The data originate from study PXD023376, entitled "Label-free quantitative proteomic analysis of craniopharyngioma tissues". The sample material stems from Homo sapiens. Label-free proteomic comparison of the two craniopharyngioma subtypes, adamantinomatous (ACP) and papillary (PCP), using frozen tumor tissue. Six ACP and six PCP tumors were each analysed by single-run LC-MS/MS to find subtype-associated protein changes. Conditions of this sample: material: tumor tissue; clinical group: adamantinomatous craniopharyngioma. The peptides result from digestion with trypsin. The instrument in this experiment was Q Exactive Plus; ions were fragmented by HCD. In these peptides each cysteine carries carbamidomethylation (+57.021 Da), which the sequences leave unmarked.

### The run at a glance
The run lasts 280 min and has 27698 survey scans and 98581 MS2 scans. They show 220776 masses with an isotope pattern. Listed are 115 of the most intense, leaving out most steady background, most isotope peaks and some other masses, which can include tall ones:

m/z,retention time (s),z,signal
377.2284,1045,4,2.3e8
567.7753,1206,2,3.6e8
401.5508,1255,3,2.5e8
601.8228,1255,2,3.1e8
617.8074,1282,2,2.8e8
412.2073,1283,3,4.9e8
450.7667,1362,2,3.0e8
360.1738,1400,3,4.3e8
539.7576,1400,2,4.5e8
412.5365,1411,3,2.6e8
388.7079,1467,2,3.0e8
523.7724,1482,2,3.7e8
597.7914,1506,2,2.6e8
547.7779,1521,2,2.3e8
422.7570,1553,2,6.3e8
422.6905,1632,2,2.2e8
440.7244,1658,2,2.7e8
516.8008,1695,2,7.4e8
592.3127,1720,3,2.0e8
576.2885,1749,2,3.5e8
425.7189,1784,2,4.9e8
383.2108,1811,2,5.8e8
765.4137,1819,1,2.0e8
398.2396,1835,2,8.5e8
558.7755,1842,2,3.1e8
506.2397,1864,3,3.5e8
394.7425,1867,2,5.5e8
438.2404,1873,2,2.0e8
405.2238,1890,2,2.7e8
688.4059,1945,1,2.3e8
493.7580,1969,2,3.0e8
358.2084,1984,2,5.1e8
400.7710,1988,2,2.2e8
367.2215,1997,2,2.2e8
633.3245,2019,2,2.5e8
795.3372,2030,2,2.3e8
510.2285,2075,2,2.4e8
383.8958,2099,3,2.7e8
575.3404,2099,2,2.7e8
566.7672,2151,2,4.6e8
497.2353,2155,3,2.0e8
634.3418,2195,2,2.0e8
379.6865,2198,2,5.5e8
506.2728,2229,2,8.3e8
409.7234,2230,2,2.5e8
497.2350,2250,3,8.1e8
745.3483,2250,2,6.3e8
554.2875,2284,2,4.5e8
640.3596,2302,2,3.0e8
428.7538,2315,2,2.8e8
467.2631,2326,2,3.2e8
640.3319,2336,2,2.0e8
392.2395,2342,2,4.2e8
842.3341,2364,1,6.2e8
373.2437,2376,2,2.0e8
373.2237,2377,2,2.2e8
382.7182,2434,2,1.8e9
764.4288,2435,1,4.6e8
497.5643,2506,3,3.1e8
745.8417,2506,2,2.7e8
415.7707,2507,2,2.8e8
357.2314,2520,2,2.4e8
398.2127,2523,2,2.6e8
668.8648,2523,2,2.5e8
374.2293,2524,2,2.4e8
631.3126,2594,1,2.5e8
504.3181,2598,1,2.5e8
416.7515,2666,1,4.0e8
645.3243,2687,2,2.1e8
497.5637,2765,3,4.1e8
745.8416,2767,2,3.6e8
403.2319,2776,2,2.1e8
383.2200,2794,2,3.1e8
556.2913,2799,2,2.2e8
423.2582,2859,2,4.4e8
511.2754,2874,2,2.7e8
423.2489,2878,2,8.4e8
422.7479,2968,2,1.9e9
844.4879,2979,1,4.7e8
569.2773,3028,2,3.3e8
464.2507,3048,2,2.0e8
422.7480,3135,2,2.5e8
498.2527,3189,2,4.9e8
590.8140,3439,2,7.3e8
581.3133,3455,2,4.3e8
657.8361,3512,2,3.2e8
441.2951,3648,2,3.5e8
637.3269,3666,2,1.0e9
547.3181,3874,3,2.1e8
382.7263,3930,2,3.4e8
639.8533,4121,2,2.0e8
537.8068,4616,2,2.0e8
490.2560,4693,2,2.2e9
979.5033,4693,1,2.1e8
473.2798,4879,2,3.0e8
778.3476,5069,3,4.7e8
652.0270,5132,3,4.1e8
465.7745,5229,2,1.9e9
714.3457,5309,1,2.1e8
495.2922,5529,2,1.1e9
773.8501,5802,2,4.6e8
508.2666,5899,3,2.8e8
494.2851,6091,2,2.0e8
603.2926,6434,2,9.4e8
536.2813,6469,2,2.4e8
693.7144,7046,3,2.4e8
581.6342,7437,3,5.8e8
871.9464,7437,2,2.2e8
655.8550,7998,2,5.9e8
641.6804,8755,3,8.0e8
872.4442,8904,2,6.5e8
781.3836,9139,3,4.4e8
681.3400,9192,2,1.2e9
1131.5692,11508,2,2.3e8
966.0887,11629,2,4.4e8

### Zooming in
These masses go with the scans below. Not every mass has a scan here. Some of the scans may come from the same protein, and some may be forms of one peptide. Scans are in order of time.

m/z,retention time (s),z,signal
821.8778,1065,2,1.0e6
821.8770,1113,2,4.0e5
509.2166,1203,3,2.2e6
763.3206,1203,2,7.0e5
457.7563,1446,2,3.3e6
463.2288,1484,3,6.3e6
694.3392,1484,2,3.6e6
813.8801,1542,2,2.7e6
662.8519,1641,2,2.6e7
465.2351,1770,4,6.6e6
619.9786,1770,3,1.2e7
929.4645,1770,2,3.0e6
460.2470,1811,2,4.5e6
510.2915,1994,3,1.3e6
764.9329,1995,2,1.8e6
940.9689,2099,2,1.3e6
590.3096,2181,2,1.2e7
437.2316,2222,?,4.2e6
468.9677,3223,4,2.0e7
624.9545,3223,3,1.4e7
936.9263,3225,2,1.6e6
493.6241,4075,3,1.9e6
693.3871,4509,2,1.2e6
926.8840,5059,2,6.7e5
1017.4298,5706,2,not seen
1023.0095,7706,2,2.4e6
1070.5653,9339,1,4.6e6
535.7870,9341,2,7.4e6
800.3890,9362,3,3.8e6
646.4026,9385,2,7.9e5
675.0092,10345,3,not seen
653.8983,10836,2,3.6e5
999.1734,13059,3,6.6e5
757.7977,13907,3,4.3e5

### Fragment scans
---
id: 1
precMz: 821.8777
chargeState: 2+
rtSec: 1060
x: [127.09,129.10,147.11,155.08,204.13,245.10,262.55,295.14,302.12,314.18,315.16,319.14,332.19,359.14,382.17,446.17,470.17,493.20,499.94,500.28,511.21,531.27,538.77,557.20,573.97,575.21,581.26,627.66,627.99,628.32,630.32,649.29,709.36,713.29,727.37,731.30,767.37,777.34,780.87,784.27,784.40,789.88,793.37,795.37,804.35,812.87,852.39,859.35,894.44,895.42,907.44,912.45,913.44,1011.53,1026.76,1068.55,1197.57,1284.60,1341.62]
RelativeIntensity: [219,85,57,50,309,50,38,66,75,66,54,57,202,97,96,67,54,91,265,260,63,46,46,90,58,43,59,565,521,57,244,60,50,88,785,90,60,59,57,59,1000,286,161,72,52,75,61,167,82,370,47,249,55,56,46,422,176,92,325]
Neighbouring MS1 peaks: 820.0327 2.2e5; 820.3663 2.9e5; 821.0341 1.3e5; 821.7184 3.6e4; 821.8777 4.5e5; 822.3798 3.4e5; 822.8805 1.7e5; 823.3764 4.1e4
Fragment ions: 127.09 [a2] | 129.10 [y1-18] | 147.11 [y1] | 155.08 [b2] | 204.13 [y2] | 245.10 [internal PM[Oxidation]] | 295.14 [b4-64] | 302.12 [b3] | 314.18 [y3-18] | 315.16 [y3-17] | 332.19 [y3] | 359.14 [b4] | 382.17 [b5-64] | 446.17 [b5] | 511.21 [b6-64] | 557.20 [b6-18] | 575.21 [b6] | 581.26 [internal PP[Oxidation]GQQG] | 630.32 [y6] | 713.29 [b8-18] | 727.37 [y7] | 731.30 [b8] | 767.37 [y8-17] | 784.40 [y8] | 789.88 [p-64(2+)] | 793.37 [y16(2+)] | 812.87 [p-18(2+)] | 852.39 [b10-64] | 859.35 [b9] | 895.42 [y9-17] | 912.45 [y9] | 1011.53 [y10] | 1068.55 [y11] | 1197.57 [y12] | 1284.60 [y13] | 1341.62 [y14]
Peptide: GPM[Oxidation]GSEGVQGPP[Oxidation]GQQGK
Assignment confidence: 0.70
Runners-up: none of these (confidence 0.30)

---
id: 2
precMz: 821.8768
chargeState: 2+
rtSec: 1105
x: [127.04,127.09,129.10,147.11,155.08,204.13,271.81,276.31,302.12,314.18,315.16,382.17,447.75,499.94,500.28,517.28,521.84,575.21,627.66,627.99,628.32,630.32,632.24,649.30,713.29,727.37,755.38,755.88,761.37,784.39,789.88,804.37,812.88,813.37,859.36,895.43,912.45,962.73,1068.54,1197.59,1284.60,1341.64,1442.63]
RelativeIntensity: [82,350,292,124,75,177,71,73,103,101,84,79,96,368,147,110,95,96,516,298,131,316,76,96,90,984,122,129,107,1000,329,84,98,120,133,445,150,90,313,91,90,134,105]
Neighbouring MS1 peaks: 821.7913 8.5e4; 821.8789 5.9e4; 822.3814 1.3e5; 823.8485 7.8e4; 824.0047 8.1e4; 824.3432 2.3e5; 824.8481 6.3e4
Fragment ions: 127.09 [a2] | 129.10 [y1-18] | 147.11 [y1] | 155.08 [b2] | 204.13 [y2] | 302.12 [b3] | 314.18 [y3-18] | 315.16 [y3-17] | 382.17 [b5-64] | 517.28 [y5] | 575.21 [b6] | 630.32 [y6] | 632.24 [b7] | 713.29 [b8-18] | 727.37 [y7] | 784.39 [y8] | 789.88 [p-64(2+)] | 812.88 [p-18(2+)] | 813.37 [p-17(2+)] | 859.36 [b9] | 895.43 [y9-17] | 912.45 [y9] | 1068.54 [y11] | 1197.59 [y12] | 1284.60 [y13] | 1341.64 [y14]
Peptide: GPM[Oxidation]GSEGVQGPP[Oxidation]GQQGK
Assignment confidence: 0.70
Runners-up: none of these (confidence 0.30)

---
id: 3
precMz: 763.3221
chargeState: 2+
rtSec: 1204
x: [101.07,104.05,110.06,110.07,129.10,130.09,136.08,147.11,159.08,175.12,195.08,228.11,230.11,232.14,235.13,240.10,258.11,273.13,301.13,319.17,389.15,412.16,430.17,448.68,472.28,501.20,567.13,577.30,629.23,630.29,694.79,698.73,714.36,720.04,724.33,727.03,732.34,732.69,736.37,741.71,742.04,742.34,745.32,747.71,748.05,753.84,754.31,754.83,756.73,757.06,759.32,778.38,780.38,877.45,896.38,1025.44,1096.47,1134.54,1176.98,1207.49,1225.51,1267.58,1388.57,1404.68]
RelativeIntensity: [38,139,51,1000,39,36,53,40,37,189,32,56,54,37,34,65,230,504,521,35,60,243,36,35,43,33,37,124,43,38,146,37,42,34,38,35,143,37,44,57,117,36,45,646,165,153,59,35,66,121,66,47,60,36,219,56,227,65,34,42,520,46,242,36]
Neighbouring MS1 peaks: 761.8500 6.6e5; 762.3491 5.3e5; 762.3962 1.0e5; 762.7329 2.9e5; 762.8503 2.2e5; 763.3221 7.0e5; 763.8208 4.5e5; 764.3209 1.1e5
Fragment ions: 110.07 [Imm-H] | 136.08 [Imm-Y] | 175.12 [y1] | 273.13 [a2] | 301.13 [b2] | 412.16 [b3-18] | 430.17 [b3] | 448.68 [b7(2+)] | 630.29 [y4] | 694.79 [y10(2+)] | 754.31 [p-18(2+)] | 759.32 [y5] | 896.38 [y6] | 1025.44 [y7] | 1096.47 [y8] | 1207.49 [y9-18] | 1225.51 [y9] | 1388.57 [y10]
Peptide: HYEAEHEYYER
Assignment confidence: 0.99

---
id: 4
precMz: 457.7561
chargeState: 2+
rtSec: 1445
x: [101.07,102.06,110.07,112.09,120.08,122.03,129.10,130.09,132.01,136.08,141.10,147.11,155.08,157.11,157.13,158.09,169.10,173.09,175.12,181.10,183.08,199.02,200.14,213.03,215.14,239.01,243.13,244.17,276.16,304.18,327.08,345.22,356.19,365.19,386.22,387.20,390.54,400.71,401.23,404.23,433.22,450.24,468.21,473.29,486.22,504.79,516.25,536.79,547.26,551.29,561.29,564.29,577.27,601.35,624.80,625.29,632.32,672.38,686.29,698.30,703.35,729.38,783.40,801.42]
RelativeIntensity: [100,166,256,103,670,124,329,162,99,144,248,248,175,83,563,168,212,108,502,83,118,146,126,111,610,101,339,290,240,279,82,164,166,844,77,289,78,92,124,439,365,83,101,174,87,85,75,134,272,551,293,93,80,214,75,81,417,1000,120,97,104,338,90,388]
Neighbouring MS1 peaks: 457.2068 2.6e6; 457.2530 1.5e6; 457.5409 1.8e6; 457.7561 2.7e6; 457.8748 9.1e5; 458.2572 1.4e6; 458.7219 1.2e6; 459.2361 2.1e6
Fragment ions: 101.07 [Imm-Q] | 102.06 [Imm-E] | 112.09 [Imm-R-17] | 157.11 [y1-18] | 158.09 [y1-17] | 175.12 [y1] | 215.14 [a2] | 243.13 [b2] | 345.22 [y3] | 473.29 [y4] | 601.35 [y5] | 672.38 [y6] | 783.40 [y7-18] | 801.42 [y7]
Peptide: LEAQQGLR
Assignment confidence: 0.99

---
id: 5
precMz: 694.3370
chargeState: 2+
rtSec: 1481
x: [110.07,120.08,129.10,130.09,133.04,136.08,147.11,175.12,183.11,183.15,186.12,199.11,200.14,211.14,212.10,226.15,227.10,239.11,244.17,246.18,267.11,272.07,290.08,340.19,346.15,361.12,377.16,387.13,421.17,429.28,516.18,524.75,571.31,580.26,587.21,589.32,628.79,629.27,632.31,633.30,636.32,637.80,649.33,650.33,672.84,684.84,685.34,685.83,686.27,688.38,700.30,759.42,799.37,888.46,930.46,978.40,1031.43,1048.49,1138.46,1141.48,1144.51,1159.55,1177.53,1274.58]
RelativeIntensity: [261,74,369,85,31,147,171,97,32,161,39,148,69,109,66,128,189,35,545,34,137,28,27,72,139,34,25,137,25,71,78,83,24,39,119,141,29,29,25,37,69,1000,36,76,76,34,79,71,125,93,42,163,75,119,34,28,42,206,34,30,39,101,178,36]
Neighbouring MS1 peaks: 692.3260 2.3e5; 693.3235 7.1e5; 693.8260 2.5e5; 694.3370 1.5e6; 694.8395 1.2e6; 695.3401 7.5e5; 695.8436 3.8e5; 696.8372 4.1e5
Fragment ions: 129.10 [y1-18] | 130.09 [y1-17] | 133.04 [Imm-C(cam)] | 147.11 [y1] | 183.15 [a2] | 186.12 [internal GK] | 199.11 [internal PE-28] | 211.14 [b2] | 226.15 [y2-18] | 227.10 [internal PE] | 244.17 [y2] | 272.07 [internal EC-18] | 290.08 [internal EC] | 340.19 [b3] | 346.15 [internal CGK] | 361.12 [internal CEA] | 387.13 [internal PEC] | 429.28 [y4] | 516.18 [internal PECE] | 524.75 [y9(2+)] | 580.26 [y10-18(2+)] | 587.21 [internal PECEA] | 628.79 [y11-18(2+)] | 637.80 [y11(2+)] | 685.34 [p-18(2+)] | 685.83 [p-17(2+)] | 688.38 [y6] | 700.30 [b6] | 759.42 [y7] | 799.37 [b7] | 888.46 [y8] | 1048.49 [y9] | 1144.51 [b10] | 1177.53 [y10] | 1274.58 [y11]
Peptide: LPECEAVCGKPK
Assignment confidence: 0.99

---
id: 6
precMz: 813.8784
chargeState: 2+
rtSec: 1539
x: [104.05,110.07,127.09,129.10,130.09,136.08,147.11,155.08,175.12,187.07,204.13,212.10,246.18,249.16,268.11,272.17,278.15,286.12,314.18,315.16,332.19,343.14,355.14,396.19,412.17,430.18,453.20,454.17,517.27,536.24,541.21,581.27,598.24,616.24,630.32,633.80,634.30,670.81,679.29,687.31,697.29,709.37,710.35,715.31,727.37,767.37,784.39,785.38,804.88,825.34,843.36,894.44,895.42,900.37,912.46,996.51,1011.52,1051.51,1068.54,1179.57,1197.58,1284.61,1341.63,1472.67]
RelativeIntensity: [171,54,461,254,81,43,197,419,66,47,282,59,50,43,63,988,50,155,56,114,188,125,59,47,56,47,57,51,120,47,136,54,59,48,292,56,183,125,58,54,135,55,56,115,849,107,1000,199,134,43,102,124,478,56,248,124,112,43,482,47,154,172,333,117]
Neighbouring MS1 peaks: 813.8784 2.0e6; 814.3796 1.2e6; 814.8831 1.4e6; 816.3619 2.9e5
Fragment ions: 104.05 [Imm-M] | 127.09 [a2] | 129.10 [y1-18] | 130.09 [y1-17] | 147.11 [y1] | 155.08 [b2] | 187.07 [internal EG] | 204.13 [y2] | 268.11 [b3-18] | 286.12 [b3] | 314.18 [y3-18] | 315.16 [y3-17] | 332.19 [y3] | 343.14 [b4] | 396.19 [internal QGPP[Oxidation]] | 412.17 [b5-18] | 430.18 [b5] | 517.27 [y5] | 541.21 [b6-18] | 581.27 [internal PP[Oxidation]GQQG] | 598.24 [b7-18] | 616.24 [b7] | 630.32 [y6] | 633.80 [y13-18(2+)] | 634.30 [y13-17(2+)] | 687.31 [a8] | 697.29 [b8-18] | 710.35 [y7-17] | 715.31 [b8] | 727.37 [y7] | 767.37 [y8-17] | 784.39 [y8] | 785.38 [y16(2+)] | 804.88 [p-18(2+)] | 843.36 [b9] | 895.42 [y9-17] | 900.37 [b10] | 912.46 [y9] | 1011.52 [y10] | 1051.51 [y11-17] | 1068.54 [y11] | 1179.57 [y12-18] | 1197.58 [y12] | 1284.61 [y13] | 1341.63 [y14] | 1472.67 [y15]
Peptide: GPMGSEGVQGPP[Oxidation]GQQGK
Assignment confidence: 0.90

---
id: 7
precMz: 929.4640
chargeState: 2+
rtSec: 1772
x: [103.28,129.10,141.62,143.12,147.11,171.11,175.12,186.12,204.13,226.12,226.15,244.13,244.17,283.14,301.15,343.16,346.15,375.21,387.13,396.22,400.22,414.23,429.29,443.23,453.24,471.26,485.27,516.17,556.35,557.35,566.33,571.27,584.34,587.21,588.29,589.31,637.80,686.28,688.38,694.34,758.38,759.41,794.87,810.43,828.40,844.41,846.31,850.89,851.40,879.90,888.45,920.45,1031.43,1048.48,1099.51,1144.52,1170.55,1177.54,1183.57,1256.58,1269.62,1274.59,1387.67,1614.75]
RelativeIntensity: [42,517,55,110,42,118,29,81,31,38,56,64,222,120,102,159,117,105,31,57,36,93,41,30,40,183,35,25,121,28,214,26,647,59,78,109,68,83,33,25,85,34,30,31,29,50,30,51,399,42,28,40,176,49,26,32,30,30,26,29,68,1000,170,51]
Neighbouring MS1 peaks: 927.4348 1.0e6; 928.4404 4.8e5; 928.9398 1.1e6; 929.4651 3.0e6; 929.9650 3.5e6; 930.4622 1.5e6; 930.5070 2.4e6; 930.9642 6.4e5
Against scan 5, this peptide measures about 470.25 Da heavier. The peaks in common include scan 5's y4, y6, y7, y8, y9, y10, y11 and y11(2+). Shifted by that mass: scan 5's b6 to 1170.55 (b11 here), b7 to 1269.62 (b12 here), b10 to 1614.75 (b15 here).
Fragment ions: 129.10 [y1-18] | 143.12 [a2] | 147.11 [y1] | 171.11 [b2] | 186.12 [internal GK] | 226.15 [y2-18] | 244.13 [internal DK] | 244.17 [y2] | 301.15 [internal GDK] | 343.16 [b4] | 346.15 [internal CGK] | 387.13 [internal PEC] | 400.22 [internal VGDK] | 414.23 [internal GDKL] | 429.29 [y4] | 453.24 [b5-18] | 471.26 [b5] | 516.17 [internal PECE] | 566.33 [b6-18] | 584.34 [b6] | 587.21 [internal PECEA] | 589.31 [y5] | 637.80 [y11(2+)] | 686.28 [internal PECEAV] | 688.38 [y6] | 694.34 [y12(2+)] | 758.38 [y13(2+)] | 759.41 [y7] | 844.41 [y15(2+)] | 888.45 [y8] | 920.45 [p-18(2+)] | 1048.48 [y9] | 1099.51 [b10] | 1170.55 [b11] | 1177.54 [y10] | 1256.58 [y11-18] | 1269.62 [b12] | 1274.59 [y11] | 1387.67 [y12] | 1614.75 [b15]
Peptide: AVGDKLPECEAVCGKPK
Assignment confidence: 0.99

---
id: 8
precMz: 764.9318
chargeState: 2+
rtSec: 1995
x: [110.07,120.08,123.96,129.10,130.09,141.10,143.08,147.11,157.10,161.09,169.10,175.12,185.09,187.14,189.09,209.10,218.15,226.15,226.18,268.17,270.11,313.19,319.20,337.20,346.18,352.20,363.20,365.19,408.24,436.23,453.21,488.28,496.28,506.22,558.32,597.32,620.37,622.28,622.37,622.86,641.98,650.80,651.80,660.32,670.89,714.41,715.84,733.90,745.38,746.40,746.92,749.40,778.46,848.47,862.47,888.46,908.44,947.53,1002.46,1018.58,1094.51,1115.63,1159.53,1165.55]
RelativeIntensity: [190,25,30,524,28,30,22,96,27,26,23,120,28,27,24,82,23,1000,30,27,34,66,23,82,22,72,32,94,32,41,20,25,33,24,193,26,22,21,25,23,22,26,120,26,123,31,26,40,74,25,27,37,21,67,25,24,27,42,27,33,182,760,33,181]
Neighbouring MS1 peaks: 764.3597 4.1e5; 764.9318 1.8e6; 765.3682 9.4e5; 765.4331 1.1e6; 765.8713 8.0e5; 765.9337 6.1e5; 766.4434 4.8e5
Fragment ions: 129.10 [y1-18] | 130.09 [y1-17] | 147.11 [y1] | 161.09 [a2] | 189.09 [b2] | 218.15 [y2] | 268.17 [internal PAV] | 313.19 [internal SPK] | 319.20 [y3] | 496.28 [internal PAVVE] | 558.32 [y11(2+)] | 597.32 [b12-17(2+)] | 620.37 [y6] | 622.37 [y12(2+)] | 670.89 [y13(2+)] | 714.41 [y14(2+)] | 749.40 [y7] | 848.47 [y8] | 947.53 [y9] | 1018.58 [y10] | 1115.63 [y11]
Peptide: TSPKPAVVETVTTAK
Assignment confidence: 0.99

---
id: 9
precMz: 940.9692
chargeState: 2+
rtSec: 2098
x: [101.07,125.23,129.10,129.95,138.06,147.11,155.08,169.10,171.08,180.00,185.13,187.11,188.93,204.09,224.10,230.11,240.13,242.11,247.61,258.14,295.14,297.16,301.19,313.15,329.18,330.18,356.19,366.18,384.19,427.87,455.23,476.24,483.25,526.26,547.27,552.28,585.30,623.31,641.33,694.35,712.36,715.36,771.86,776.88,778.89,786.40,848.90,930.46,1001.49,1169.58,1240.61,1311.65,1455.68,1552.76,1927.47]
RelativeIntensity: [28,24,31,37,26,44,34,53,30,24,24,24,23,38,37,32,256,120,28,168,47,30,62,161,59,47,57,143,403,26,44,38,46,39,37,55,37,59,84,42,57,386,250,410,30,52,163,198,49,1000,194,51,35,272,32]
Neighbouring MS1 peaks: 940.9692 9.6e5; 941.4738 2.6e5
Fragment ions: 129.10 [y1-18] | 147.11 [y1] | 155.08 [internal PG] | 169.10 [b2-18] | 187.11 [b2] | 224.10 [internal PGS-18] | 230.11 [internal SAA] | 240.13 [b3-18] | 242.11 [internal PGS] | 258.14 [b3] | 297.16 [internal AAPG] | 301.19 [a4] | 313.15 [internal APGS] | 329.18 [b4] | 384.19 [internal PGSAA] | 455.23 [internal PAAGSA] | 476.24 [y4] | 483.25 [b6] | 547.27 [y5] | 552.28 [b7-18] | 585.30 [y13(2+)] | 623.31 [b8-18] | 641.33 [b8] | 694.35 [b9-18] | 712.36 [b9] | 715.36 [y7] | 776.88 [y18(2+)] | 786.40 [y8] | 930.46 [y10] | 1001.49 [y11] | 1169.58 [y13] | 1240.61 [y14] | 1311.65 [y15] | 1552.76 [y18]
Peptide: VSAAPGSAAPAAGSAPAAAEEK
Assignment confidence: 0.99

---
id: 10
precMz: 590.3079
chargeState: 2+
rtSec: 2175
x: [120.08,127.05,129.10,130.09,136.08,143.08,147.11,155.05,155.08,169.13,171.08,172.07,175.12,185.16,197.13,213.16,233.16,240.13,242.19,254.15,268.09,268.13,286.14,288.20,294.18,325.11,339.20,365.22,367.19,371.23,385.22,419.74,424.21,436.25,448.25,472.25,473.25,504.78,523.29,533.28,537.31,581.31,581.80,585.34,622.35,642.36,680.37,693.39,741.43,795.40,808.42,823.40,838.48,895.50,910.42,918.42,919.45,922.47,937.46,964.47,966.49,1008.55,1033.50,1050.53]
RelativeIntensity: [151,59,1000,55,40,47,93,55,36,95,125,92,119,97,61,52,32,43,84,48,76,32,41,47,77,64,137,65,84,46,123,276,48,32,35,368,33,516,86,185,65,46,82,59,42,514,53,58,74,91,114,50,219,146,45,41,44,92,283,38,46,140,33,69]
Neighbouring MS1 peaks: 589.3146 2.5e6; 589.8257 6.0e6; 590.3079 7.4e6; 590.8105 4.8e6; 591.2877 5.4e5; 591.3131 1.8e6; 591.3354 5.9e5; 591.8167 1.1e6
Fragment ions: 143.08 [internal P[Oxidation]G-28] | 155.05 [b2-17] | 155.08 [internal GP] | 169.13 [internal PV-28] | 171.08 [internal P[Oxidation]G] | 172.07 [b2] | 175.12 [y1] | 197.13 [internal PV] | 254.15 [internal GPV] | 268.09 [b3-17] | 268.13 [internal P[Oxidation]GP] | 325.11 [b4-17] | 367.19 [internal P[Oxidation]GPV] | 419.74 [y8(2+)] | 448.25 [y9(2+)] | 472.25 [y4] | 504.78 [y10(2+)] | 537.31 [internal P[Oxidation]GPVGI] | 581.80 [p-17(2+)] | 585.34 [y5] | 642.36 [y6] | 741.43 [y7] | 838.48 [y8] | 895.50 [y9] | 1008.55 [y10]
Peptide: GNP[Oxidation]GPVGIPSP[Oxidation]R
Assignment confidence: 0.35
Runners-up: GNP[Oxidation]GPVGIP[Oxidation]SPR (confidence 0.35); none of these (confidence 0.30)
The fragments leave the site open.

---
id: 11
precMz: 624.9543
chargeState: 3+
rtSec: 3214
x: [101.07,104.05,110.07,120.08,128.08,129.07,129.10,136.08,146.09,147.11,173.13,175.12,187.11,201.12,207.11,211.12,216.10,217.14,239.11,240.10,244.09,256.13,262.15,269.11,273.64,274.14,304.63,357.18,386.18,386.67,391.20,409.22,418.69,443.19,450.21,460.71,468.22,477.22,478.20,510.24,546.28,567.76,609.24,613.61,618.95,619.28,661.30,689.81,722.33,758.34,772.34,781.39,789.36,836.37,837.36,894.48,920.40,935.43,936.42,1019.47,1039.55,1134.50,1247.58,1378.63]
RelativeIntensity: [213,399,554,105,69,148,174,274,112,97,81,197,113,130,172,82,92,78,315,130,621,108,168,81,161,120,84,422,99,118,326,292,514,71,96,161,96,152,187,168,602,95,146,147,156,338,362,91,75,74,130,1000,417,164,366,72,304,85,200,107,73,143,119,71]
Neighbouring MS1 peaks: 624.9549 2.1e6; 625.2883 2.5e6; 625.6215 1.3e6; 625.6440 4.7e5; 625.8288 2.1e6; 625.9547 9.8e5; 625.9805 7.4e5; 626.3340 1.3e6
Fragment ions: 101.07 [a1] | 104.05 [Imm-M] | 110.07 [Imm-H] | 120.08 [Imm-F] | 175.12 [y1] | 216.10 [internal QD-28] | 239.11 [b2-18] | 240.10 [b2-17] | 244.09 [internal QD] | 262.15 [y2] | 269.11 [internal HM] | 273.64 [y4(2+)] | 304.63 [b5-18(2+)] | 386.18 [y6-18(2+)] | 386.67 [y6-17(2+)] | 409.22 [y3] | 418.69 [b7-18(2+)] | 460.71 [y7(2+)] | 468.22 [b8-18(2+)] | 478.20 [b4-17] | 510.24 [y8(2+)] | 546.28 [y4] | 567.76 [y9(2+)] | 609.24 [b5-17] | 618.95 [p-18(3+)] | 619.28 [p-17(3+)] | 661.30 [y5] | 689.81 [y11(2+)] | 722.33 [b6-17] | 758.34 [y12(2+)] | 772.34 [y6-17] | 789.36 [y6] | 836.37 [b7-18] | 837.36 [b7-17] | 920.40 [y7] | 935.43 [b8-18] | 936.42 [b8-17] | 1019.47 [y8] | 1134.50 [y9] | 1247.58 [y10] | 1378.63 [y11]
Peptide: QQTHMLDVMQDHFSR
Assignment confidence: 0.99

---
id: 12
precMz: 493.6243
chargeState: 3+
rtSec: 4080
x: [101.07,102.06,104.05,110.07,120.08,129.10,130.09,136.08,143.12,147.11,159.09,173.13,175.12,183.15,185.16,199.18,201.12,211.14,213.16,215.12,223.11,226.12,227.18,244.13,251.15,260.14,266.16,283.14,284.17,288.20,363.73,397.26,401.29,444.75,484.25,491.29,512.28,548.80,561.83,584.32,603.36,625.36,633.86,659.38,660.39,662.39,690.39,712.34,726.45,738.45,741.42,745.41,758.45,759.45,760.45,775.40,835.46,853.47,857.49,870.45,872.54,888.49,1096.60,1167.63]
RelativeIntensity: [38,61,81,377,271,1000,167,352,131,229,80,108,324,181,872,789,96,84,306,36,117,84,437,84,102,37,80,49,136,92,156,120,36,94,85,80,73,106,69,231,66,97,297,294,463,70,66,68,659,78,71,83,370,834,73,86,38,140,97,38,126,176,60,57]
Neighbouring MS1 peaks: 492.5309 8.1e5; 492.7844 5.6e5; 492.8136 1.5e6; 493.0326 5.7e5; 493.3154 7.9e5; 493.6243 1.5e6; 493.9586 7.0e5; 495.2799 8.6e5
Fragment ions: 110.07 [Imm-H] | 129.10 [y1-18] | 130.09 [y1-17] | 147.11 [y1] | 185.16 [a2] | 213.16 [b2] | 266.16 [y2-18] | 284.17 [y2] | 397.26 [y3] | 491.29 [y8(2+)] | 512.28 [y4] | 548.80 [y9(2+)] | 584.32 [y10(2+)] | 625.36 [y5] | 633.86 [y11(2+)] | 690.39 [y12(2+)] | 738.45 [y6] | 741.42 [b7] | 835.46 [y7-18] | 853.47 [y7] | 1096.60 [y9] | 1167.63 [y10]
Peptide: VLVADKDLLDLHK
Assignment confidence: 0.99

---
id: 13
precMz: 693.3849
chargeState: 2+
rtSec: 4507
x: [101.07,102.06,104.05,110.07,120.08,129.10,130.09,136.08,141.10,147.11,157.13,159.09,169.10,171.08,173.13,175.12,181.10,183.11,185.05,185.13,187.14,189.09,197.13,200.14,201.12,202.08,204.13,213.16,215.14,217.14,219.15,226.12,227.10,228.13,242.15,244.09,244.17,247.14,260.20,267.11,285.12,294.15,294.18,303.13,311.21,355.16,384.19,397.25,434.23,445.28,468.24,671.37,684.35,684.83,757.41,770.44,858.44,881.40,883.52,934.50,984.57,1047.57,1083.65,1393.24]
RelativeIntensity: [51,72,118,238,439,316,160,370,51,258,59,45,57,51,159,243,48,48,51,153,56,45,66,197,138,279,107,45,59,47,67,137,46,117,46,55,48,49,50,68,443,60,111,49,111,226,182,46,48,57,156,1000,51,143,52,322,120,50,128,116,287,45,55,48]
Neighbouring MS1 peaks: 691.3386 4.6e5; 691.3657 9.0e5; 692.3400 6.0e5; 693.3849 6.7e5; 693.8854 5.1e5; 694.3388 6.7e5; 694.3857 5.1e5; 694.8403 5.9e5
Fragment ions: 101.07 [Imm-Q] | 102.06 [Imm-E] | 129.10 [y1-18] | 130.09 [y1-17] | 147.11 [y1] | 185.05 [b2-17] | 202.08 [b2] | 204.13 [y2] | 285.12 [b3-18] | 303.13 [b3] | 355.16 [internal PEQ] | 384.19 [b4-18] | 445.28 [y4] | 468.24 [internal PEQI] | 671.37 [y6] | 770.44 [y7] | 883.52 [y8] | 984.57 [y9] | 1083.65 [y10]
Peptide: NSTVTLVPEQIGK
Assignment confidence: 0.99

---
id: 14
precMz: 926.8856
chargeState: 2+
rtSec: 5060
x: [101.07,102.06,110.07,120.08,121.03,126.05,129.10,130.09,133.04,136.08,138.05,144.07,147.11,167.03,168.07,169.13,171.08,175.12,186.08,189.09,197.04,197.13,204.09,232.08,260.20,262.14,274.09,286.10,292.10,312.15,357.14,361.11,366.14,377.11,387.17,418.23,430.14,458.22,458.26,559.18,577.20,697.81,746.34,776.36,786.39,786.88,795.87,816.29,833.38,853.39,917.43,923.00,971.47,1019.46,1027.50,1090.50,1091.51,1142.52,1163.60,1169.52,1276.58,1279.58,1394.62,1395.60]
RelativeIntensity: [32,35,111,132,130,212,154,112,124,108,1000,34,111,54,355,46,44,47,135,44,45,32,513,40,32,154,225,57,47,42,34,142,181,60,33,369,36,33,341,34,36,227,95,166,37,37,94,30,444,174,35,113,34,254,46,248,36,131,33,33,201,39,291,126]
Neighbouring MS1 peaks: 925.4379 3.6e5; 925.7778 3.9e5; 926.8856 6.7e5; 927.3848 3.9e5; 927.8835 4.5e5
Fragment ions: 102.06 [Imm-E] | 129.10 [y1-18] | 130.09 [y1-17] | 133.04 [Imm-C(cam)] | 147.11 [y1] | 189.09 [a2] | 361.11 [internal ECA] | 377.11 [b3] | 387.17 [internal AEW] | 418.23 [y4] | 430.14 [b4-18] | 559.18 [b5-18] | 577.20 [b5] | 776.36 [y7] | 816.29 [b7-18] | 833.38 [y8] | 1019.46 [y9] | 1090.50 [y10] | 1276.58 [y11]
Peptide: SECAEWAWGPCTPSSK
Assignment confidence: 0.99

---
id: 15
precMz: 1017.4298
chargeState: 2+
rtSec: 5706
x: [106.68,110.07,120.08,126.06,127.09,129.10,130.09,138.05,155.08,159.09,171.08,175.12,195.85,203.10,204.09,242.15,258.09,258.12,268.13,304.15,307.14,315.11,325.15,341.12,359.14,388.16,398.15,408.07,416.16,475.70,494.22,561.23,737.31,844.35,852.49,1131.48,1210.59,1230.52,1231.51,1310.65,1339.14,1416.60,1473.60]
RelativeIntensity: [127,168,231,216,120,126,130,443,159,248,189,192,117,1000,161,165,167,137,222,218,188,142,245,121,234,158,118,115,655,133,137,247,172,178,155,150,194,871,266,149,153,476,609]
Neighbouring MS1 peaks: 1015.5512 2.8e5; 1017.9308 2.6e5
Fragment ions: 159.09 [Imm-W] | 203.10 [y2] | 304.15 [y3] | 315.11 [internal GPC] | 341.12 [internal PCT-18] | 359.14 [internal PCT] | 416.16 [internal GPCT] | 561.23 [y5] | 737.31 [b14(2+)] | 844.35 [b9] | 1230.52 [b12] | 1416.60 [b13] | 1473.60 [b14]
Peptide: KGGPGSECAEWAWGPCTPS
Assignment confidence: 0.90

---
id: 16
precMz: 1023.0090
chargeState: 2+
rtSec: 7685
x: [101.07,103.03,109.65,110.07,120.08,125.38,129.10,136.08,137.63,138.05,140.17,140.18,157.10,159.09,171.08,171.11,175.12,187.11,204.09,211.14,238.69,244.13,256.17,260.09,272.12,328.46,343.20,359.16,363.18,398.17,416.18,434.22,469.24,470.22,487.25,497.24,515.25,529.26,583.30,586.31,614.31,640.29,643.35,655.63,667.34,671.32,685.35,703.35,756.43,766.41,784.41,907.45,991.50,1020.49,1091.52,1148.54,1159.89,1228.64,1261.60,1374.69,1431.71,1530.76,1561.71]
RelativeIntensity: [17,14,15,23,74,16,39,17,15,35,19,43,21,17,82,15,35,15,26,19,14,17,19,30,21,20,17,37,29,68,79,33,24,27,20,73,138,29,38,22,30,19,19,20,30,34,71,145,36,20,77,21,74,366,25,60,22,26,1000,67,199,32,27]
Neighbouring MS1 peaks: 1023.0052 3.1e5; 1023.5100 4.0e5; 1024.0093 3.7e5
Fragment ions: 120.08 [Imm-F] | 129.10 [a2] | 157.10 [b2] | 171.08 [internal P[Oxidation]G] | 171.11 [internal GL] | 175.12 [y1] | 187.11 [internal VS] | 244.13 [internal GVS] | 256.17 [b3] | 260.09 [internal SGD] | 272.12 [internal GDV] | 343.20 [b4] | 359.16 [internal VSGD] | 363.18 [y3] | 434.22 [y4] | 487.25 [a6] | 497.24 [b6-18] | 515.25 [b6] | 614.31 [b7] | 703.35 [y7] | 756.43 [a9] | 766.41 [b9-18] | 784.41 [b9] | 907.45 [y9] | 1020.49 [y10] | 1091.52 [y11] | 1148.54 [y12] | 1261.60 [y13] | 1374.69 [y14] | 1431.71 [y15] | 1530.76 [y16]
Peptide: VGVSGDVGLP[Oxidation]GAP[Oxidation]GFP[Oxidation]GVAGMR
Assignment confidence: 0.75
Runners-up: none of these (confidence 0.25)

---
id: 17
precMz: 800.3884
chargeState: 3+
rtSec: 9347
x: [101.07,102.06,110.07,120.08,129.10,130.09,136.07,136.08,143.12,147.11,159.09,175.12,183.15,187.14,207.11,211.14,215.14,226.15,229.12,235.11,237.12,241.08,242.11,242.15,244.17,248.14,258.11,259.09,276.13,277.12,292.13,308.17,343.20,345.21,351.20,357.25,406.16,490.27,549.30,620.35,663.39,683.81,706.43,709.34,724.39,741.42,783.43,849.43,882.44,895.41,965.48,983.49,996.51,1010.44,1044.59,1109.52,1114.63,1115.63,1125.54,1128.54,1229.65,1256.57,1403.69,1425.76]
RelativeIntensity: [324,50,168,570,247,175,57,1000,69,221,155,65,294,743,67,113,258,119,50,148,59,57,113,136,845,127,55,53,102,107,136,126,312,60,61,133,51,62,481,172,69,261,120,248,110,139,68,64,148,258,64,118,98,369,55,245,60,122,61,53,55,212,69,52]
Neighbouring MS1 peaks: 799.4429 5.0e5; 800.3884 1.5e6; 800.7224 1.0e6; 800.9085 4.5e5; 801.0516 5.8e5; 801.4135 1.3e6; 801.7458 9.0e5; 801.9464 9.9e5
Fragment ions: nothing assigned
Peptide: unassigned

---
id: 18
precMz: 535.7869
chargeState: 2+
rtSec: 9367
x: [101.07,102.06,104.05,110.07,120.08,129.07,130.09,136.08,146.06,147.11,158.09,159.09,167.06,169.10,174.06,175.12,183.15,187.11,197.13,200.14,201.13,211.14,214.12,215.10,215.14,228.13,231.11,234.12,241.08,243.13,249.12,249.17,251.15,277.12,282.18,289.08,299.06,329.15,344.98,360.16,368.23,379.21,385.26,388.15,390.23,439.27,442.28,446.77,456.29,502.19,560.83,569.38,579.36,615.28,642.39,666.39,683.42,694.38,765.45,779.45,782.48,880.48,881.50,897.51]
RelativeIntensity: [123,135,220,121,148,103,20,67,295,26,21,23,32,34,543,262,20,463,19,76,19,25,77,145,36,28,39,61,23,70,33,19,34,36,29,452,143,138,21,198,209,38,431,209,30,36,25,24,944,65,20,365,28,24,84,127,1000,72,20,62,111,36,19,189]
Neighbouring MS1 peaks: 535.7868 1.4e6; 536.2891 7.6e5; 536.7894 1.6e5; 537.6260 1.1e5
Fragment ions: 104.05 [Imm-M] | 146.06 [a1] | 158.09 [y1-17] | 169.10 [internal AP] | 174.06 [b1] | 175.12 [y1] | 183.15 [internal PL-28] | 187.11 [internal DV-28] | 200.14 [internal NI-28] | 211.14 [internal PL] | 214.12 [internal VN] | 215.10 [internal DV] | 228.13 [internal NI] | 282.18 [internal IAP] | 289.08 [b2] | 329.15 [internal DVN] | 360.16 [a3] | 368.23 [y3-17] | 385.26 [y3] | 388.15 [b3] | 439.27 [y4-17] | 456.29 [y4] | 502.19 [b4] | 569.38 [y5] | 615.28 [b5] | 666.39 [y6-17] | 683.42 [y6] | 765.45 [y7-17] | 782.48 [y7] | 880.48 [y8-17] | 897.51 [y8]
Peptide: [Acetyl]-MDVNIAPLR
Assignment confidence: 0.99

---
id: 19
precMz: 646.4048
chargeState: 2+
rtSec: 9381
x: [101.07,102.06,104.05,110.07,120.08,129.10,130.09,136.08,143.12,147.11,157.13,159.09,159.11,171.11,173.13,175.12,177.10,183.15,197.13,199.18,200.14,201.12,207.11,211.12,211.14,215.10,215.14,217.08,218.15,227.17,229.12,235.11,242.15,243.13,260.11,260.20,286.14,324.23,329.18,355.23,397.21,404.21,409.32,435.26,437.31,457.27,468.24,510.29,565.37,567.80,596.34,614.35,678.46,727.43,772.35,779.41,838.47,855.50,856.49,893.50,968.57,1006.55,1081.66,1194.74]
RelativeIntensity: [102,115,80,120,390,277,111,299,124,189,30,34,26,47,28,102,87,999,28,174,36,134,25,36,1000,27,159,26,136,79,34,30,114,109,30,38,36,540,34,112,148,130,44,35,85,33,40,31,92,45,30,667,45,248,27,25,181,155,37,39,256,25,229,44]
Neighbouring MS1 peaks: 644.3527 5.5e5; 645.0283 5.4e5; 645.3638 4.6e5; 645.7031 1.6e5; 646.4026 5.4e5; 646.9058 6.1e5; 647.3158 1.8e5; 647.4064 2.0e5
Fragment ions: 101.07 [Imm-Q] | 102.06 [Imm-E] | 129.10 [y1-18] | 130.09 [y1-17] | 143.12 [internal IG-28] | 147.11 [y1] | 171.11 [internal IG] | 183.15 [a2] | 199.18 [internal LL-28] | 200.14 [y2-18] | 201.12 [y2-17] | 211.14 [b2] | 218.15 [y2] | 227.17 [internal LL] | 242.15 [internal LQ] | 324.23 [b3] | 329.18 [y3-18] | 355.23 [internal LLQ] | 397.21 [internal PIGE] | 404.21 [y4] | 409.32 [a4] | 437.31 [b4] | 468.24 [internal PIGEA] | 565.37 [b5] | 596.34 [y6-18] | 614.35 [y6] | 678.46 [b6] | 727.43 [y7] | 838.47 [y8-17] | 855.50 [y8] | 968.57 [y9] | 1081.66 [y10] | 1194.74 [y11]
Peptide: PLLLQLPIGEAK
Assignment confidence: 0.99

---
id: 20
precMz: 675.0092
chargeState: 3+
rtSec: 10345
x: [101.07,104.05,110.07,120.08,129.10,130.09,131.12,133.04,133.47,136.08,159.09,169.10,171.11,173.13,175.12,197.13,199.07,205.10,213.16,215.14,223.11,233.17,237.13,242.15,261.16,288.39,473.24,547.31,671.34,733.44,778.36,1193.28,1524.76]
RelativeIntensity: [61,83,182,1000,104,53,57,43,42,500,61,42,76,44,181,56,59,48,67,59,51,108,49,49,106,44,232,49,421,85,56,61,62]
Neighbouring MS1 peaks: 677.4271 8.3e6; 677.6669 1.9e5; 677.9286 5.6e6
Fragment ions: 110.07 [Imm-H] | 159.09 [Imm-W] | 175.12 [y1] | 237.13 [y4(2+)] | 473.24 [y4]
Peptide: KDPELWAHVLEETNPSR with an M+2 precursor
Assignment confidence: 0.35
Runners-up: KHADSVAELGEQIDNLQR (confidence 0.15); none of these (confidence 0.50)
Another sequence also explains some of the peaks.

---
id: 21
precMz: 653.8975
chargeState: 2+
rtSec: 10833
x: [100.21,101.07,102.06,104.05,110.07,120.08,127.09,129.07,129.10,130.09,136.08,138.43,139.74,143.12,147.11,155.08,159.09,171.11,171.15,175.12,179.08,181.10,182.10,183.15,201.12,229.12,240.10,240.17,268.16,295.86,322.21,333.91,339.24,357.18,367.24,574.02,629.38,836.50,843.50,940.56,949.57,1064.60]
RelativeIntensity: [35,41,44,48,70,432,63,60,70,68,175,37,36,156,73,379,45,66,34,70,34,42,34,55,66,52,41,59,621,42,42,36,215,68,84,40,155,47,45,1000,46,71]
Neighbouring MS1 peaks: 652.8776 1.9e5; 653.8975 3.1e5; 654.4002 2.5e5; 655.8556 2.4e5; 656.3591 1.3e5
Fragment ions: 120.08 [Imm-F] | 127.09 [a2] | 155.08 [b2] | 175.12 [y1] | 240.17 [a3] | 268.16 [b3] | 339.24 [a4] | 367.24 [b4] | 629.38 [y5] | 843.50 [y7] | 940.56 [y8]
Peptide: GPLVPTLPFPLR
Assignment confidence: 0.99

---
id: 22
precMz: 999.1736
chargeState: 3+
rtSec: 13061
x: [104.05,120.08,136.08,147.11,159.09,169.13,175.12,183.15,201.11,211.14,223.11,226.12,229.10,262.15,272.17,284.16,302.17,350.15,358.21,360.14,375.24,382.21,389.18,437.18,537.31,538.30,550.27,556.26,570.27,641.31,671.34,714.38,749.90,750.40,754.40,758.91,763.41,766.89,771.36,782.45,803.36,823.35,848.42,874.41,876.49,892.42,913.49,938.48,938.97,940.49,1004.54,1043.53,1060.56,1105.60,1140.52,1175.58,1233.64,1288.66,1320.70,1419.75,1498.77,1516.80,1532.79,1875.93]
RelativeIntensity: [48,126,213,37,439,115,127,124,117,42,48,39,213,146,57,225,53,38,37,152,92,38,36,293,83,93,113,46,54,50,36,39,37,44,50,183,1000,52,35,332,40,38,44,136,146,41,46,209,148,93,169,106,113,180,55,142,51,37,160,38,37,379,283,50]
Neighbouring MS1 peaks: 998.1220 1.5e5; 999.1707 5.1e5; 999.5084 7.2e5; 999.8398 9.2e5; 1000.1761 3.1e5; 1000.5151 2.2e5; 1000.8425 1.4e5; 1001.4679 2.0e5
Fragment ions: 104.05 [Imm-M] | 136.08 [Imm-Y] | 159.09 [Imm-W] | 175.12 [y1] | 183.15 [internal PI-28] | 201.11 [internal PM-28] | 211.14 [internal PI] | 223.11 [a2] | 226.12 [internal PQ] | 229.10 [internal PM] | 262.15 [y2] | 284.16 [internal PVS] | 302.17 [internal LST] | 350.15 [internal YW] | 358.21 [y3-17] | 360.14 [internal PMM] | 375.24 [y3] | 382.21 [y6(2+)] | 389.18 [internal PQY] | 437.18 [b3] | 538.30 [y4] | 550.27 [b4] | 556.26 [internal PMMPV] | 570.27 [internal PIPMM] | 749.90 [y13-18(2+)] | 750.40 [y13-17(2+)] | 758.91 [y13(2+)] | 763.41 [y6] | 876.49 [y7] | 892.42 [b8-18] | 938.48 [y16(2+)] | 1004.54 [y8] | 1043.53 [y18(2+)] | 1105.60 [y9] | 1233.64 [y10] | 1320.70 [y11] | 1419.75 [y12] | 1498.77 [y13-18] | 1516.80 [y13] | 1875.93 [y16]
Peptide: SYWLSTTAPIPMMPVSQTQIPQYISR
Assignment confidence: 0.99

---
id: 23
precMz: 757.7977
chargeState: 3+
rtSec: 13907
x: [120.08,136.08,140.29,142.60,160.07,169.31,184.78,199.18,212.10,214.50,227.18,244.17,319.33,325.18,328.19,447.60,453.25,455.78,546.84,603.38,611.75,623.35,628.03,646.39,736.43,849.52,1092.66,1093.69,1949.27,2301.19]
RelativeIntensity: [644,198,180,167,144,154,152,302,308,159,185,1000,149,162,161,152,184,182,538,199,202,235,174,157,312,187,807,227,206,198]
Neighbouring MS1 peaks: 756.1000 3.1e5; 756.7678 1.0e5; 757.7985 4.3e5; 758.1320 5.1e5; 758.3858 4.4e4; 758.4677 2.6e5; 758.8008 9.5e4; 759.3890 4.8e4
Fragment ions: 136.08 [Imm-Y] | 199.18 [a2] | 227.18 [b2] | 244.17 [y4(2+)]
Peptide: LLLPGVIKTVYNLNDKQIVK with an M+3 precursor
Assignment confidence: 0.40
Runners-up: LLGGVTIAQGGVLPNIQAVLLPK (confidence 0.20); none of these (confidence 0.40)
Another sequence also explains some of the peaks.

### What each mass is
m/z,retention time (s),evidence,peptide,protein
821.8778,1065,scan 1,GPM[Oxidation]GSEGVQGPP[Oxidation]GQQGK (uncertain),"COL4A6, if the peptide is right"
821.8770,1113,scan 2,GPM[Oxidation]GSEGVQGPP[Oxidation]GQQGK (uncertain),"COL4A6, if the peptide is right"
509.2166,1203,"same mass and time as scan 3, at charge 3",HYEAEHEYYER,EPM2AIP1
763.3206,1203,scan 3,HYEAEHEYYER,EPM2AIP1
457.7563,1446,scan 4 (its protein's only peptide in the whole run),LEAQQGLR,PLVAP (rests on one peptide)
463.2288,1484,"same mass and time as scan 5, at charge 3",LPECEAVCGKPK,HP (or a close relative)
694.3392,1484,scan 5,LPECEAVCGKPK,HP (or a close relative)
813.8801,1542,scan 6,GPMGSEGVQGPP[Oxidation]GQQGK,COL4A6
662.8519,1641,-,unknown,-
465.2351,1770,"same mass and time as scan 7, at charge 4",AVGDKLPECEAVCGKPK,HP (or a close relative)
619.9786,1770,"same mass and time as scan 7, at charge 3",AVGDKLPECEAVCGKPK,HP (or a close relative)
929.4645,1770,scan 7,AVGDKLPECEAVCGKPK,HP (or a close relative)
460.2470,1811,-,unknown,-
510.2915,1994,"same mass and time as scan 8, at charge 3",TSPKPAVVETVTTAK,MARS1
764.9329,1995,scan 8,TSPKPAVVETVTTAK,MARS1
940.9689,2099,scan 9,VSAAPGSAAPAAGSAPAAAEEK,RPLP2
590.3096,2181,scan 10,GNP[Oxidation]GPVGIPSP[Oxidation]R (only a guess),"COL4A6, if the peptide is right"
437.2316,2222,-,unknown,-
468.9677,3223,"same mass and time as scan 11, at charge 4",QQTHMLDVMQDHFSR,CLU
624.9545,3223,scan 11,QQTHMLDVMQDHFSR,CLU
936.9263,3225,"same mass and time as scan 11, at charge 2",QQTHMLDVMQDHFSR,CLU
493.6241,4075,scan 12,VLVADKDLLDLHK,FIBP
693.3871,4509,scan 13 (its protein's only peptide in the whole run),NSTVTLVPEQIGK,TOM1L1 (rests on one peptide)
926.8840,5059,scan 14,SECAEWAWGPCTPSSK,MDK
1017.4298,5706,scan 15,KGGPGSECAEWAWGPCTPS,MDK
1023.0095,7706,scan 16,VGVSGDVGLP[Oxidation]GAP[Oxidation]GFP[Oxidation]GVAGMR (uncertain),"COL4A6, if the peptide is right"
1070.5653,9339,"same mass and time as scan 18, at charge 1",[Acetyl]-MDVNIAPLR,ARL6IP5
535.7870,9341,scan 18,[Acetyl]-MDVNIAPLR,ARL6IP5
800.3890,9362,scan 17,unknown,-
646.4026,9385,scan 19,PLLLQLPIGEAK,GFM2
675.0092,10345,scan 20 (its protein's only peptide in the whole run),KDPELWAHVLEETNPSR with an M+2 precursor (only a guess),"CLTCL1, if the peptide is right (rests on one peptide)"
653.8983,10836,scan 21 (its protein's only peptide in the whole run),GPLVPTLPFPLR,CBX7 (rests on one peptide)
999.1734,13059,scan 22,SYWLSTTAPIPMMPVSQTQIPQYISR,COL4A6
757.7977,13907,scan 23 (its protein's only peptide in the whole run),LLLPGVIKTVYNLNDKQIVK with an M+3 precursor (only a guess),"LIG3, if the peptide is right (rests on one peptide)"

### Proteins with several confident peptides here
- Scans 5 and 7: 2 peptides of Haptoglobin (HP, P00738). These scans cover residues 137-153 of its 406 residues. Each could also come from a close relative.
- Scans 6 and 22: 2 peptides of Collagen alpha-6(IV) chain (COL4A6, Q14031). These scans cover residues 303-319 and 1542-1567 of its 1691 residues. Scans 1, 2, 10 and 16 may belong here too.
- Scans 14 and 15: 2 peptides of Midkine (MDK, P21741). These scans cover residues 30-50 of its 143 residues.